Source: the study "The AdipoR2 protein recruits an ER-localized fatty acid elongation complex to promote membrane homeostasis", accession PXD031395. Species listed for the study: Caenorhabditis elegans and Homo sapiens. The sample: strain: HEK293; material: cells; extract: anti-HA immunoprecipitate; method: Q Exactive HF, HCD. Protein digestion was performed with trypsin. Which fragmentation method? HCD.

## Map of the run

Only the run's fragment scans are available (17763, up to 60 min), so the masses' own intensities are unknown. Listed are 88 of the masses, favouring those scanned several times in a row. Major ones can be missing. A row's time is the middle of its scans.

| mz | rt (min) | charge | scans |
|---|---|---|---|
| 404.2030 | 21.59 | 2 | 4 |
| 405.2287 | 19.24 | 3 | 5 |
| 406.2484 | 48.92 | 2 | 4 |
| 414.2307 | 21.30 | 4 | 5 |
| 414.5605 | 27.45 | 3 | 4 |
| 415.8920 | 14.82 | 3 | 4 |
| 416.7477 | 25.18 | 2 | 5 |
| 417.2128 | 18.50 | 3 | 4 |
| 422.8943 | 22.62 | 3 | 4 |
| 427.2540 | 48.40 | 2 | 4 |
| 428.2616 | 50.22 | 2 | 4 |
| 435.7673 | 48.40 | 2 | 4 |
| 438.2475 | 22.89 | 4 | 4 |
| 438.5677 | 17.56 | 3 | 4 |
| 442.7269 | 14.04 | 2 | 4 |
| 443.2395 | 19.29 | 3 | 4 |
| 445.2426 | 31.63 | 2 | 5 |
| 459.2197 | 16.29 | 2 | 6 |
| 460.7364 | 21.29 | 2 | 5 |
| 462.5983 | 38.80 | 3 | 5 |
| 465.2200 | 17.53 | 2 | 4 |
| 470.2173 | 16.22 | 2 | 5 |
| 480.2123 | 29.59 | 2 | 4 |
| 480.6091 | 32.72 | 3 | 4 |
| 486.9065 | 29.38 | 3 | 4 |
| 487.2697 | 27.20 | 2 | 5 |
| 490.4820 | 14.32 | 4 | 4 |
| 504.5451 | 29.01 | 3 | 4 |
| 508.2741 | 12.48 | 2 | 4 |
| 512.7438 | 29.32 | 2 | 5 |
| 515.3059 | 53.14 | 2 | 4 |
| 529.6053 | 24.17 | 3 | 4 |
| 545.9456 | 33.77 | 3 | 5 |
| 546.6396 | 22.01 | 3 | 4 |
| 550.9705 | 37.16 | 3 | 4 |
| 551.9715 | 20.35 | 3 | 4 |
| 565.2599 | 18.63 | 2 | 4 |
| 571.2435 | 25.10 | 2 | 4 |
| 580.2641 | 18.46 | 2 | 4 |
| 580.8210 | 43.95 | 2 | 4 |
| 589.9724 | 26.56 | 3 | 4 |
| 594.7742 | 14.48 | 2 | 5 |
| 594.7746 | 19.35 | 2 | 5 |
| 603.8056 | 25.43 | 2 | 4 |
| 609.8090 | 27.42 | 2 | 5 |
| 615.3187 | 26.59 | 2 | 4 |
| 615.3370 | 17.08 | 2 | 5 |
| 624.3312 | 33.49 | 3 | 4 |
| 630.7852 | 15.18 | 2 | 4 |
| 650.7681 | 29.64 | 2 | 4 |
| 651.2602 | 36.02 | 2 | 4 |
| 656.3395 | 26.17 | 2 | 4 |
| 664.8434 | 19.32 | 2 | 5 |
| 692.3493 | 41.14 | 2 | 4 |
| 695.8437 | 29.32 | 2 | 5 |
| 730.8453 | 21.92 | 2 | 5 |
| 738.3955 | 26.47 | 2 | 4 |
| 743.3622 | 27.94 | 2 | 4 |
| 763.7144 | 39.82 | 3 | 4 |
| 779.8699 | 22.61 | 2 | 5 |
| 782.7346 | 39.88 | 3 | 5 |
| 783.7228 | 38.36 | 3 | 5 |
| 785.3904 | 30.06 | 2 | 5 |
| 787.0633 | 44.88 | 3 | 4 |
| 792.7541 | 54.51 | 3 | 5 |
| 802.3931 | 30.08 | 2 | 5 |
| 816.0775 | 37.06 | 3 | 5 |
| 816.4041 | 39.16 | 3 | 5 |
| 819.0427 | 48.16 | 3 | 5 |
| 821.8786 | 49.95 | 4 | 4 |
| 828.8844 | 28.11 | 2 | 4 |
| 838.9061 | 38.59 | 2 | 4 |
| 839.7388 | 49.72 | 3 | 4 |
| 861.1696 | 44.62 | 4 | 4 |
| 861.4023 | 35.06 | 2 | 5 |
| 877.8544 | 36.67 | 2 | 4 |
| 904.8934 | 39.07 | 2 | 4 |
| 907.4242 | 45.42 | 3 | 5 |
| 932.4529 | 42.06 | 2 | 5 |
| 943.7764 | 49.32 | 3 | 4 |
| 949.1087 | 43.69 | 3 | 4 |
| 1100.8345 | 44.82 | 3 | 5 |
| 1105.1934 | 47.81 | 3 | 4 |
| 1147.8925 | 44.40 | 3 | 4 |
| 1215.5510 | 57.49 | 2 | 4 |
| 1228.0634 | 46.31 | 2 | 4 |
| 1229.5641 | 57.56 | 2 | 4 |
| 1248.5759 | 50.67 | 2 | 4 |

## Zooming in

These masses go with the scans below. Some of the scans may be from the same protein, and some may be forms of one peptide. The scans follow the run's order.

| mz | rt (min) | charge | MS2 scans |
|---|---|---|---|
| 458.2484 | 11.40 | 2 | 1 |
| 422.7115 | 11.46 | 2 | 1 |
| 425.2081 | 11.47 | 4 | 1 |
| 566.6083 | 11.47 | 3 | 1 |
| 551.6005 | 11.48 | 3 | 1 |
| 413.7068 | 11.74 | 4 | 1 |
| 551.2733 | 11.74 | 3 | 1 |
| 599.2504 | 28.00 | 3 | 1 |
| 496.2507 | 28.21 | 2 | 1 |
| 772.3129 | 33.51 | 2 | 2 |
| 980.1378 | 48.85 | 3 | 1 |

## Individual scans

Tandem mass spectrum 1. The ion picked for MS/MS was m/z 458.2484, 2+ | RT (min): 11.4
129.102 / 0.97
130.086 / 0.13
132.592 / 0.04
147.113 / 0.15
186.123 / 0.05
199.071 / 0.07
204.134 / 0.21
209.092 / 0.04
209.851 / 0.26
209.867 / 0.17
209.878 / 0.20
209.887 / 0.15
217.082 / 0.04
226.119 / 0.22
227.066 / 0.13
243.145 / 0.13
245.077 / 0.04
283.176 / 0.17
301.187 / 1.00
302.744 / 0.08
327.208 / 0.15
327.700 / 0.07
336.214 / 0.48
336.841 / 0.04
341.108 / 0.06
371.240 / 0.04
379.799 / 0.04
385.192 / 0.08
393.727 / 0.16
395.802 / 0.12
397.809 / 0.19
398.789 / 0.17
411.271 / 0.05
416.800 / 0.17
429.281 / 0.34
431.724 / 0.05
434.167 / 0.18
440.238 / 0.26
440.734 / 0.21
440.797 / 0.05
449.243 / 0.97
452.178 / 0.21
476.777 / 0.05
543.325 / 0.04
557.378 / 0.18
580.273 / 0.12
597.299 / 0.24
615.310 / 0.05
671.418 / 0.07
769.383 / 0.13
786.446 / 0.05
Shortlist:
1. EDNKKPGK | confident, 99%
Source protein: Immunoglobulin G-binding protein A (spa, P38507, Staphylococcus aureus), a common contaminant
Peak assignments:
- 129.102: y1-H2O
- 130.086: y1-NH3
- 147.113: y1
- 186.123: y2-H2O
- 204.134: y2
- 217.082: a2
- 227.066: b2-H2O
- 243.145: NK internal
- 245.077: b2
- 283.176: y3-H2O
- 301.187: y3
- 327.700: y6-NH3++
- 336.214: y6++
- 341.108: b3-H2O
- 371.240: NKK internal
- 385.192: b7++
- 393.727: y7++
- 411.271: y4-H2O
- 429.281: y4
- 449.243: prec-H2O++
- 557.378: y5
- 597.299: b5-H2O
- 615.310: b5
- 671.418: y6
- 769.383: b7
- 786.446: y7

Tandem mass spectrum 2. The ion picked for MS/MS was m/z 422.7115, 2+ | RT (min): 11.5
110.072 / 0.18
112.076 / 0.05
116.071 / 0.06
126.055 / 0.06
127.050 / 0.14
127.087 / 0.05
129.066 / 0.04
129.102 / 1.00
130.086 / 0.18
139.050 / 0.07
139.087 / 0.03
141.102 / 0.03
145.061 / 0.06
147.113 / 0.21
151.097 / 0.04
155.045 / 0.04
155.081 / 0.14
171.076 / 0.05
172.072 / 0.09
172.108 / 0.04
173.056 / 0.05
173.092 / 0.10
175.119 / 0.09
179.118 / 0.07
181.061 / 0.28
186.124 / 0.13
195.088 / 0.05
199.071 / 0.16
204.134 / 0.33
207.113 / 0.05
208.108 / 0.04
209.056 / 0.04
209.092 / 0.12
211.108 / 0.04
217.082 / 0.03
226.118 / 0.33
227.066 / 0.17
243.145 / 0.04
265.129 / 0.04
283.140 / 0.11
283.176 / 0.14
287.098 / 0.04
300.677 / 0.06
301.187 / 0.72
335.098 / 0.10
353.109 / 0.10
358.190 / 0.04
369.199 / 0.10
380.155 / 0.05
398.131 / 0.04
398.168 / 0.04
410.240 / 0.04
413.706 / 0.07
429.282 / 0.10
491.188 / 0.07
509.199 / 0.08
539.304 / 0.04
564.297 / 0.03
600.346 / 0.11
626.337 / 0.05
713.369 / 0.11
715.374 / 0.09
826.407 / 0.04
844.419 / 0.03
Shortlist:
1. EDGNKPGK | confident, 99%
Source protein: Immunoglobulin G-binding protein A (spa, P38507, Staphylococcus aureus), a common contaminant
Peak assignments:
- 129.102: y1-H2O
- 130.086: y1-NH3
- 147.113: y1
- 186.124: y2-H2O
- 204.134: y2
- 217.082: a2
- 227.066: b2-H2O
- 283.176: y3-H2O
- 287.098: DGN internal
- 300.677: y6++
- 301.187: y3
- 358.190: y7++
- 398.131: b4-H2O
- 413.706: prec-H2O++
- 429.282: y4
- 600.346: y6
- 715.374: y7
- 844.419: prec

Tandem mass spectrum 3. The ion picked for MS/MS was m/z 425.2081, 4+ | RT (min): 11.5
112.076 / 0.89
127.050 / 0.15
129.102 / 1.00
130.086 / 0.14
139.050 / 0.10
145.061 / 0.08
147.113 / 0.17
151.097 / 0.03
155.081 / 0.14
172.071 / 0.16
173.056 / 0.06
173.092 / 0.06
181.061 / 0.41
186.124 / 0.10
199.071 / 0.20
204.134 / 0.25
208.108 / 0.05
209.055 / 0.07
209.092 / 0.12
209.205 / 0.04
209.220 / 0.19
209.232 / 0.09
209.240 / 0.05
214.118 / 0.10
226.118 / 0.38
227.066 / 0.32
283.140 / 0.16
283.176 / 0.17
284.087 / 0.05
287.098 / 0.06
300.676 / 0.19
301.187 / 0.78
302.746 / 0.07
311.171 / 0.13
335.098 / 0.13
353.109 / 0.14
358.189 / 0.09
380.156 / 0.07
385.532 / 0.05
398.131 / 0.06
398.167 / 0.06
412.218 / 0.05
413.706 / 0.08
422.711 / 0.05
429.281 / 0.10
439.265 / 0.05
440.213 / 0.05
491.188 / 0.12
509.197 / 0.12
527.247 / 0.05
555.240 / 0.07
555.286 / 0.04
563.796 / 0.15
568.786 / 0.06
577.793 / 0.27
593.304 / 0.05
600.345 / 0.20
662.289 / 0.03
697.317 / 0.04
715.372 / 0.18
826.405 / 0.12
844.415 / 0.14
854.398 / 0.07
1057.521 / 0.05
Against scan 2, this peptide measures about 853.39 Da heavier. Recurring here: scan 2's y1, y2, y3, y4, y6, y6++, y7 and y7++.
Shortlist:
1. EDGNKPGK[+27.9949]EDGNKPGK | tentative, 60%
2. EDGNK[+27.9949]PGKEDGNKPGK | doubtful, 25%
Source protein: Immunoglobulin G-binding protein A (spa, P38507, Staphylococcus aureus), a common contaminant
Peak assignments (top candidate):
- 129.102: y1-H2O
- 130.086: y1-NH3
- 147.113: y1
- 151.097: y3++
- 186.124: y2-H2O
- 204.134: y2
- 227.066: b2-H2O
- 283.176: y3-H2O
- 284.087: b3-H2O
- 287.098: DGN internal
- 300.676: y6++
- 301.187: y3
- 311.171: PGK[+27.9949] internal
- 358.189: y7++
- 385.532: y11+++
- 398.131: b4-H2O
- 413.706: y8-H2O++
- 422.711: y8++
- 429.281: y4
- 439.265: KPGK[+27.9949] internal
- 440.213: PGK[+27.9949]E internal
- 555.240: PGK[+27.9949]ED internal
- 568.786: y11-H2O++
- 577.793: y11++
- 600.345: y6
- 715.372: y7
- 826.405: y8-H2O
- 844.415: y8
- 854.398: b8
- 1057.521: y10

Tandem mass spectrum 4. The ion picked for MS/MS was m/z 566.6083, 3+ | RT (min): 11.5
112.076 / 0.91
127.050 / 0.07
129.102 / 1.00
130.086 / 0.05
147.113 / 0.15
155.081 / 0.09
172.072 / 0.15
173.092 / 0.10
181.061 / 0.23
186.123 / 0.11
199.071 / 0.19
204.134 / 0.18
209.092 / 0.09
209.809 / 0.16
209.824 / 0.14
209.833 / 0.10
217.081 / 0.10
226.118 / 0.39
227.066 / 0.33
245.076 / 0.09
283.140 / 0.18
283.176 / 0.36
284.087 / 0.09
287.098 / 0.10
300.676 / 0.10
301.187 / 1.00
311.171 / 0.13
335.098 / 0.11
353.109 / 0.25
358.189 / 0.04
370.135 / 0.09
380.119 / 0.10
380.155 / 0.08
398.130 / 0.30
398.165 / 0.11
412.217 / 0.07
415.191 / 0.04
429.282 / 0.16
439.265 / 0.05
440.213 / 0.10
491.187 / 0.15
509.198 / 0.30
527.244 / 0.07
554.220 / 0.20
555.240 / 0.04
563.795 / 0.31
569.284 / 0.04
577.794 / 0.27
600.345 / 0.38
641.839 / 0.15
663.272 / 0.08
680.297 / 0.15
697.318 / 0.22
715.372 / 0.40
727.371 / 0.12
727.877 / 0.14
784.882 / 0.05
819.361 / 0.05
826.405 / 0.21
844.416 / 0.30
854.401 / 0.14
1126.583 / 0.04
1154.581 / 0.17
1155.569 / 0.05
Compared with scan 2, the neutral mass is about 853.39 Da heavier. The peaks in common include scan 2's y1, y2, y3, y4, y6, y6++, y7 and y7++.
Shortlist:
1. EDGNKPGK[+27.9949]EDGNKPGK | tentative, 55%
2. EDGNK[+27.9949]PGKEDGNKPGK | doubtful, 35%
Source protein: Immunoglobulin G-binding protein A (spa, P38507, Staphylococcus aureus), a common contaminant
Peak assignments (top candidate):
- 129.102: y1-H2O
- 130.086: y1-NH3
- 147.113: y1
- 155.081: PG internal
- 172.072: GN internal
- 186.123: y2-H2O
- 204.134: y2
- 217.081: a2
- 227.066: b2-H2O
- 245.076: b2
- 283.176: y3-H2O
- 284.087: b3-H2O
- 287.098: DGN internal
- 300.676: y6++
- 301.187: y3
- 311.171: PGK[+27.9949] internal
- 358.189: y7++
- 398.130: b4-H2O
- 415.191: DGNK internal
- 429.282: y4
- 439.265: KPGK[+27.9949] internal
- 440.213: PGK[+27.9949]E internal
- 555.240: PGK[+27.9949]ED internal
- 569.284: y11-NH3++
- 577.794: y11++
- 600.345: y6
- 641.839: y12++
- 680.297: b7-H2O
- 715.372: y7
- 727.371: y14++
- 727.877: y14++ isotope
- 784.882: y15++
- 826.405: y8-H2O
- 844.416: y8
- 854.401: b8
- 1154.581: y11

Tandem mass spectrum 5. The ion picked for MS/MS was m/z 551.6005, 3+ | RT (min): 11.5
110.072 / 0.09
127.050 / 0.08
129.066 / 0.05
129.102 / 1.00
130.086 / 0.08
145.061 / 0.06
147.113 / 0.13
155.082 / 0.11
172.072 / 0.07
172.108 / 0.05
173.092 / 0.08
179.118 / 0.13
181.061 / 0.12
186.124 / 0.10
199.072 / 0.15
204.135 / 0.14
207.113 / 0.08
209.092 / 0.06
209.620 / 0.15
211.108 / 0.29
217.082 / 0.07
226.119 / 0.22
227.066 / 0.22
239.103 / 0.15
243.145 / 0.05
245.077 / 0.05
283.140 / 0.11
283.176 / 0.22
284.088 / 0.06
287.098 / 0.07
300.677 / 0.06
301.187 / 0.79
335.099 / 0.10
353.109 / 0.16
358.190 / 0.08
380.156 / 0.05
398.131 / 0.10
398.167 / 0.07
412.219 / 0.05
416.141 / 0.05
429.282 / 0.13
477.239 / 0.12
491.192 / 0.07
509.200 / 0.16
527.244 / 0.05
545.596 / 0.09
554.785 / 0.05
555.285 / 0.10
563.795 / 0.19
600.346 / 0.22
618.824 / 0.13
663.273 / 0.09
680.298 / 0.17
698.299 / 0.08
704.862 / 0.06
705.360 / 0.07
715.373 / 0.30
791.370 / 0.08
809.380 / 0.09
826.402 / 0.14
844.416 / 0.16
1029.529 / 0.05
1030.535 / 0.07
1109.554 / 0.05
Shortlist:
1. EDGN[-17.0265]KPGKEDGNKPGK | doubtful, 30%
Source protein: Immunoglobulin G-binding protein A (spa, P38507, Staphylococcus aureus), a common contaminant, if the peptide is right
Peak assignments:
- 129.102: y1-H2O
- 130.086: y1-NH3
- 147.113: y1
- 155.082: PG internal
- 172.072: GN internal
- 186.124: y2-H2O
- 204.135: y2
- 217.082: a2
- 226.119: N[-17.0265]K internal
- 227.066: b2-H2O
- 243.145: NK internal
- 245.077: b2
- 283.140: GN[-17.0265]K internal
- 283.176: y3-H2O
- 284.088: b3-H2O
- 287.098: DGN internal
- 300.677: y6++
- 301.187: y3
- 358.190: y7++
- 398.167: DGN[-17.0265]K internal
- 412.219: PGKE internal
- 416.141: EDGN internal
- 429.282: y4
- 509.200: b5-H2O
- 527.244: PGKED internal
- 545.596: prec-H2O+++
- 554.785: y11-H2O++
- 555.285: y11-NH3++
- 563.795: y11++
- 600.346: y6
- 663.273: b7-H2O
- 704.862: y14++
- 705.360: y14++ isotope
- 715.373: y7
- 791.370: b8-H2O
- 809.380: b8
- 826.402: y8-H2O
- 844.416: y8
- 1029.529: y10
- 1109.554: y11-NH3

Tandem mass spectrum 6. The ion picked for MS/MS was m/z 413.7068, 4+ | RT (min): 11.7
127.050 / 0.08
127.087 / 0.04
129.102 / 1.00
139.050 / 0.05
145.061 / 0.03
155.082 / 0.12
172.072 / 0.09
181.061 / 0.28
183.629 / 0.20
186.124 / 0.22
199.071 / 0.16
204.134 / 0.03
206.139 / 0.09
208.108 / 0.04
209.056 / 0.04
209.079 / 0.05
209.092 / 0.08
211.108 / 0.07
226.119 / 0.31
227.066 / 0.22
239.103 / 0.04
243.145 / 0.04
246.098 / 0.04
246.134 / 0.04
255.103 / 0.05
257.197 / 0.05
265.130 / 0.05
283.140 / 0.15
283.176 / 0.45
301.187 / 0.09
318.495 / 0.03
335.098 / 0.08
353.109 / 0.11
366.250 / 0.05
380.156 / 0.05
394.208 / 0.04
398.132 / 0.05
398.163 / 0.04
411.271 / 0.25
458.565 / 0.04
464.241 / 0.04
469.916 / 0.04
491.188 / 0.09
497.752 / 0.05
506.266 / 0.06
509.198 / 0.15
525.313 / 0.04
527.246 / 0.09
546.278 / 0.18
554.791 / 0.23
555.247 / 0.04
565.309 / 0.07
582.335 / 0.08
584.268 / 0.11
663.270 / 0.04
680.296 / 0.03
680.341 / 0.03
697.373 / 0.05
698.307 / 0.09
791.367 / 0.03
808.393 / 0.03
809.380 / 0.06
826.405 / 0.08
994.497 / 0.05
Shortlist: not identified

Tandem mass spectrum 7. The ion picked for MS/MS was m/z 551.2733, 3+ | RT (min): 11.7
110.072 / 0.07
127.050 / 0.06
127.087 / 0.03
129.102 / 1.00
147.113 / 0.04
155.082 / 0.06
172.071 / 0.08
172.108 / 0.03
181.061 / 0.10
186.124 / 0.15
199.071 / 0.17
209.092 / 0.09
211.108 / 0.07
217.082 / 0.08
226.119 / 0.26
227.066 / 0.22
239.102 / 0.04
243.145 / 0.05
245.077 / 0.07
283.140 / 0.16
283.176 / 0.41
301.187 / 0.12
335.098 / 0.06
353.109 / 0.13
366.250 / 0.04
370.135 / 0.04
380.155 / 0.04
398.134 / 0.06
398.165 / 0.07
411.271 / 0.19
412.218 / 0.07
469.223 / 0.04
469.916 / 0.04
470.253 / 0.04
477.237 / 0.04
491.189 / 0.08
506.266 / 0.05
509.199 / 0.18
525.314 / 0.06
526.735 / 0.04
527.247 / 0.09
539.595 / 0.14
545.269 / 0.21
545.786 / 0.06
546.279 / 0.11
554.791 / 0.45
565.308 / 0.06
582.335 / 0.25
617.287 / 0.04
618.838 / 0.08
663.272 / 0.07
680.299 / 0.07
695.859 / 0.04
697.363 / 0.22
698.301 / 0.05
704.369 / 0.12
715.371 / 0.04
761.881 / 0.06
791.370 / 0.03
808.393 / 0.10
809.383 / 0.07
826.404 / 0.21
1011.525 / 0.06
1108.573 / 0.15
Shortlist: not identified

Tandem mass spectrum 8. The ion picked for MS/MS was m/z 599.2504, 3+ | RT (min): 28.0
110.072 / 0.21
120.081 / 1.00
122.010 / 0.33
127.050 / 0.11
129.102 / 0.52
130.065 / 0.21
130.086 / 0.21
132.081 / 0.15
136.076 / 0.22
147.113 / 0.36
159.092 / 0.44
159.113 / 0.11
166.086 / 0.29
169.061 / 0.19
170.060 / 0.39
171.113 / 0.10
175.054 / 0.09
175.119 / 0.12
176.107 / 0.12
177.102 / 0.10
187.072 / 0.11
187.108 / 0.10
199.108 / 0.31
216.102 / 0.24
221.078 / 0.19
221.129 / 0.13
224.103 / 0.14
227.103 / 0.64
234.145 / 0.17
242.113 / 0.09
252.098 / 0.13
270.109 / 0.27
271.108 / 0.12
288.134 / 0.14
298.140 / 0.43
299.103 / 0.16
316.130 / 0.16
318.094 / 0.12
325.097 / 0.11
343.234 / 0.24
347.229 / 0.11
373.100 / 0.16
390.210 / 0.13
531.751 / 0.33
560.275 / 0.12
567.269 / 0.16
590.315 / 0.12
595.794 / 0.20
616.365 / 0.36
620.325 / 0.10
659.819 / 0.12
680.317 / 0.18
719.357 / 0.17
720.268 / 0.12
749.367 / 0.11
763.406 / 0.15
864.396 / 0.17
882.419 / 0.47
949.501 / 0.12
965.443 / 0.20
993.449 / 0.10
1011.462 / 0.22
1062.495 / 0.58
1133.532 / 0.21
Shortlist:
1. EGTC[+45.9877]PEAPTDEC[+45.9877]KPVK | confident, 99%
Source protein: Serotransferrin (TF, P02787)
Peak assignments:
- 129.102: y1-H2O
- 130.086: y1-NH3
- 147.113: y1
- 169.061: b2-H2O
- 187.072: b2
- 270.109: b3-H2O
- 298.140: PEA internal
- 343.234: y3
- 531.751: y9++
- 567.269: y10++
- 620.325: y5
- 680.317: y12++
- 720.268: PTDEC[+45.9877]K internal
- 749.367: y6
- 864.396: y7
- 965.443: y8
- 1062.495: y9
- 1133.532: y10

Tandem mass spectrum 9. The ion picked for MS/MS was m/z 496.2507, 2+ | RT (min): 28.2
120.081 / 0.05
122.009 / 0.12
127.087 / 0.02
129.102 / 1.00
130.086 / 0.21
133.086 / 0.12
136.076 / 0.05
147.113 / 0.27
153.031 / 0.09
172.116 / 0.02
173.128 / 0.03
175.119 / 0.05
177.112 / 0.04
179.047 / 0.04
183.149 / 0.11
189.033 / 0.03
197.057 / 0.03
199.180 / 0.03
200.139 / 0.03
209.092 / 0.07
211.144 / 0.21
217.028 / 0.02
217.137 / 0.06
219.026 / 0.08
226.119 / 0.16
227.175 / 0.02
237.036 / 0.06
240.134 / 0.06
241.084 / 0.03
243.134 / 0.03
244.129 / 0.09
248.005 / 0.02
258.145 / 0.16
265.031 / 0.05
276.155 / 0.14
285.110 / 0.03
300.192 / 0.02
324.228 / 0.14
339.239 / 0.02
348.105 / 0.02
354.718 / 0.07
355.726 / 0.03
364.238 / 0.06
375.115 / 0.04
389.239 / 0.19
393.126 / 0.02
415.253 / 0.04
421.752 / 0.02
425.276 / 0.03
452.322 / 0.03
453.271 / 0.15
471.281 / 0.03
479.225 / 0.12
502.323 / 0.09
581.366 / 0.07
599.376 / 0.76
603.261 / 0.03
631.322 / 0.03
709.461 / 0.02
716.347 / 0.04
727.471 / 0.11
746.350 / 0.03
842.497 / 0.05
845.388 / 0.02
Shortlist:
1. C[+45.9877]DKPLLEK | confident, 99%
Source protein: Albumin (ALB, P02769, Bos taurus), a common contaminant
Peak assignments:
- 122.009: a1
- 129.102: y1-H2O
- 130.086: y1-NH3
- 147.113: y1
- 183.149: PL-CO internal
- 199.180: LL-CO internal
- 211.144: PL internal
- 227.175: LL internal
- 237.036: a2
- 243.134: LE internal
- 244.129: DK internal
- 258.145: y2-H2O
- 265.031: b2
- 276.155: y2
- 300.192: y5++
- 324.228: PLL internal
- 339.239: KPL internal
- 355.726: y6-NH3++
- 364.238: y6++
- 375.115: b3-H2O
- 389.239: y3
- 393.126: b3
- 421.752: y7++
- 452.322: KPLL internal
- 453.271: PLLE internal
- 502.323: y4
- 581.366: y5-H2O
- 599.376: y5
- 603.261: b5
- 709.461: y6-H2O
- 716.347: b6
- 727.471: y6
- 842.497: y7
- 845.388: b7

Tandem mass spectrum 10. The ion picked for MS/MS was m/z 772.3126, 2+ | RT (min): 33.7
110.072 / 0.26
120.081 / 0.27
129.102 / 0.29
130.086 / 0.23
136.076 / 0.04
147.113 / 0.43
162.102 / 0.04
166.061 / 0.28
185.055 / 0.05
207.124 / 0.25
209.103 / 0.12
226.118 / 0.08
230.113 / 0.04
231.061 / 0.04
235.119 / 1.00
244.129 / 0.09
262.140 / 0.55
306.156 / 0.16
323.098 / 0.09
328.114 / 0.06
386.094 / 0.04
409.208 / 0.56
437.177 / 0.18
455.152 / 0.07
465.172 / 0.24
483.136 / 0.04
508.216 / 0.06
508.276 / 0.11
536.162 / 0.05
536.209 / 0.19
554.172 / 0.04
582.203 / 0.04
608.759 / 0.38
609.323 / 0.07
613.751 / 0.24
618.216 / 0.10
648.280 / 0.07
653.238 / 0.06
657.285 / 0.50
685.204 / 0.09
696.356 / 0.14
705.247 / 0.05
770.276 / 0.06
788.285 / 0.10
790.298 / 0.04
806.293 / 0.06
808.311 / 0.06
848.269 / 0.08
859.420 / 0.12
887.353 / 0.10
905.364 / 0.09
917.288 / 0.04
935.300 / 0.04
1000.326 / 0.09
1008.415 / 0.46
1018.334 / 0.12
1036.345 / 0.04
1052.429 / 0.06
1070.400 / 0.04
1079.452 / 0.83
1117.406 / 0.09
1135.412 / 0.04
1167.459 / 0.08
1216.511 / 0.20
Shortlist:
1. DDPHAC[+45.9877]YSTVFDK | confident, 99%
Source protein: Albumin (ALB, P02769, Bos taurus), a common contaminant
Peak assignments:
- 110.072: imm. H
- 120.081: imm. F
- 129.102: y1-H2O
- 130.086: y1-NH3
- 136.076: imm. Y
- 147.113: y1
- 207.124: PH-CO internal
- 209.103: HA internal
- 231.061: b2
- 235.119: PH internal
- 244.129: y2-H2O
- 262.140: y2
- 306.156: PHA internal
- 328.114: b3
- 409.208: y3
- 437.177: a4
- 455.152: PHAC[+45.9877] internal
- 465.172: b4
- 508.216: a5
- 508.276: y4
- 536.209: b5
- 608.759: y10++
- 609.323: y5
- 618.216: PHAC[+45.9877]Y internal
- 648.280: y11-H2O++
- 657.285: y11++
- 685.204: b6
- 696.356: y6
- 705.247: PHAC[+45.9877]YS internal
- 848.269: b7
- 859.420: y7
- 917.288: b8-H2O
- 935.300: b8
- 1008.415: y8
- 1018.334: b9-H2O
- 1036.345: b9
- 1079.452: y9
- 1117.406: b10-H2O
- 1135.412: b10
- 1216.511: y10

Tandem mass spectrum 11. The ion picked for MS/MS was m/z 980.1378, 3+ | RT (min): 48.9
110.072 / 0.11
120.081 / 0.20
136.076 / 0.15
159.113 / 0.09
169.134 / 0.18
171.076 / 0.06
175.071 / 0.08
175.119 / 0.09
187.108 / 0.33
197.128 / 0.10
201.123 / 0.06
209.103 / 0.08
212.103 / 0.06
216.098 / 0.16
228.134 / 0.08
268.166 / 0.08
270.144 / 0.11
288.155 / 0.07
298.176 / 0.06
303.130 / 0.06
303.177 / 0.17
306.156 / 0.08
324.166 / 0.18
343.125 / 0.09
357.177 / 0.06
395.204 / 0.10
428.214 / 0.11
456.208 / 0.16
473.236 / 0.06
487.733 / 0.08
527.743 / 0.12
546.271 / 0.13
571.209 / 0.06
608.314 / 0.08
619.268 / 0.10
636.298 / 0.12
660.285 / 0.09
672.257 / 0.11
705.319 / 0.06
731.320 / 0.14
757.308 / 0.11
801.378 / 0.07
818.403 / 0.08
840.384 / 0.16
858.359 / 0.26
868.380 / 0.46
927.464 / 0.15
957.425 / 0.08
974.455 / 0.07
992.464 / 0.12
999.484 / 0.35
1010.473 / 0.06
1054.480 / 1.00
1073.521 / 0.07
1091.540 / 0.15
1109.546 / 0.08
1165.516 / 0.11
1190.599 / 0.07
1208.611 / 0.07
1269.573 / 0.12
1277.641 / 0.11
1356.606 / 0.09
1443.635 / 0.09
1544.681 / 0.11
Shortlist:
1. QSSGLYSLSSVVSVTSSSQPVTC[+45.9877]NVAHPA | confident, 99%
Peak assignments:
- 110.072: imm. H
- 136.076: imm. Y
- 169.134: PV-CO internal
- 175.071: SS internal
- 187.108: y2
- 197.128: PV internal
- 201.123: SL internal
- 209.103: AH internal
- 216.098: b2
- 270.144: SLS-H2O internal
- 288.155: SLS internal
- 298.176: PVT internal
- 303.130: b3
- 306.156: y3-H2O
- 324.166: y3
- 343.125: b4-NH3
- 395.204: y4
- 456.208: b5-NH3
- 473.236: b5
- 527.743: y10++
- 608.314: y6
- 619.268: b6-NH3
- 636.298: b6
- 660.285: PVTC[+45.9877]NV internal
- 705.319: b7-H2O
- 757.308: y7
- 818.403: b8-H2O
- 858.359: y8
- 957.425: y9
- 974.455: prec-NH3+++
- 992.464: b10-H2O
- 1010.473: b10
- 1054.480: y10
- 1091.540: b11-H2O
- 1109.546: b11
- 1165.516: y11-NH3
- 1190.599: b12-H2O
- 1208.611: b12
- 1269.573: y12
- 1277.641: b13-H2O
- 1356.606: y13
- 1443.635: y14
- 1544.681: y15

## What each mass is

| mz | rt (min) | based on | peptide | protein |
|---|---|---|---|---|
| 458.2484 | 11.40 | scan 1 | EDNKKPGK | spa of Staphylococcus aureus, a contaminant |
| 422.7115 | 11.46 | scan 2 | EDGNKPGK | spa of Staphylococcus aureus, a contaminant |
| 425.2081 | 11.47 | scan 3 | EDGNKPGK[+27.9949]EDGNKPGK (site uncertain) | spa of Staphylococcus aureus, a contaminant |
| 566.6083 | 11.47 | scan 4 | EDGNKPGK[+27.9949]EDGNKPGK (site uncertain) | spa of Staphylococcus aureus, a contaminant |
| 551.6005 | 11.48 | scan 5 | EDGN[-17.0265]KPGKEDGNKPGK (only a guess) | spa of Staphylococcus aureus, a contaminant, if the peptide is right |
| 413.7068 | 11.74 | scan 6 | no label | - |
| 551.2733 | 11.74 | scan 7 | no label | - |
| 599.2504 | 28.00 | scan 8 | EGTC[+45.9877]PEAPTDEC[+45.9877]KPVK | TF |
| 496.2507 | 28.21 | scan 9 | C[+45.9877]DKPLLEK | ALB of Bos taurus, a contaminant |
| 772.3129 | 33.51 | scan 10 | DDPHAC[+45.9877]YSTVFDK | ALB of Bos taurus, a contaminant |
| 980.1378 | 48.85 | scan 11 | QSSGLYSLSSVVSVTSSSQPVTC[+45.9877]NVAHPA | - |

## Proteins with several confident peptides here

- Scans 1, 2, 3 and 4: 3 peptides of Immunoglobulin G-binding protein A (spa, P38507, Staphylococcus aureus), a common contaminant. These scans cover residues 337-360 of its 508 residues. Scan 5 may belong here too.
- Scans 9 and 10: 2 peptides of Albumin (ALB, P02769, Bos taurus), a common contaminant. These scans cover residues 302-309 and 387-399 of its 607 residues.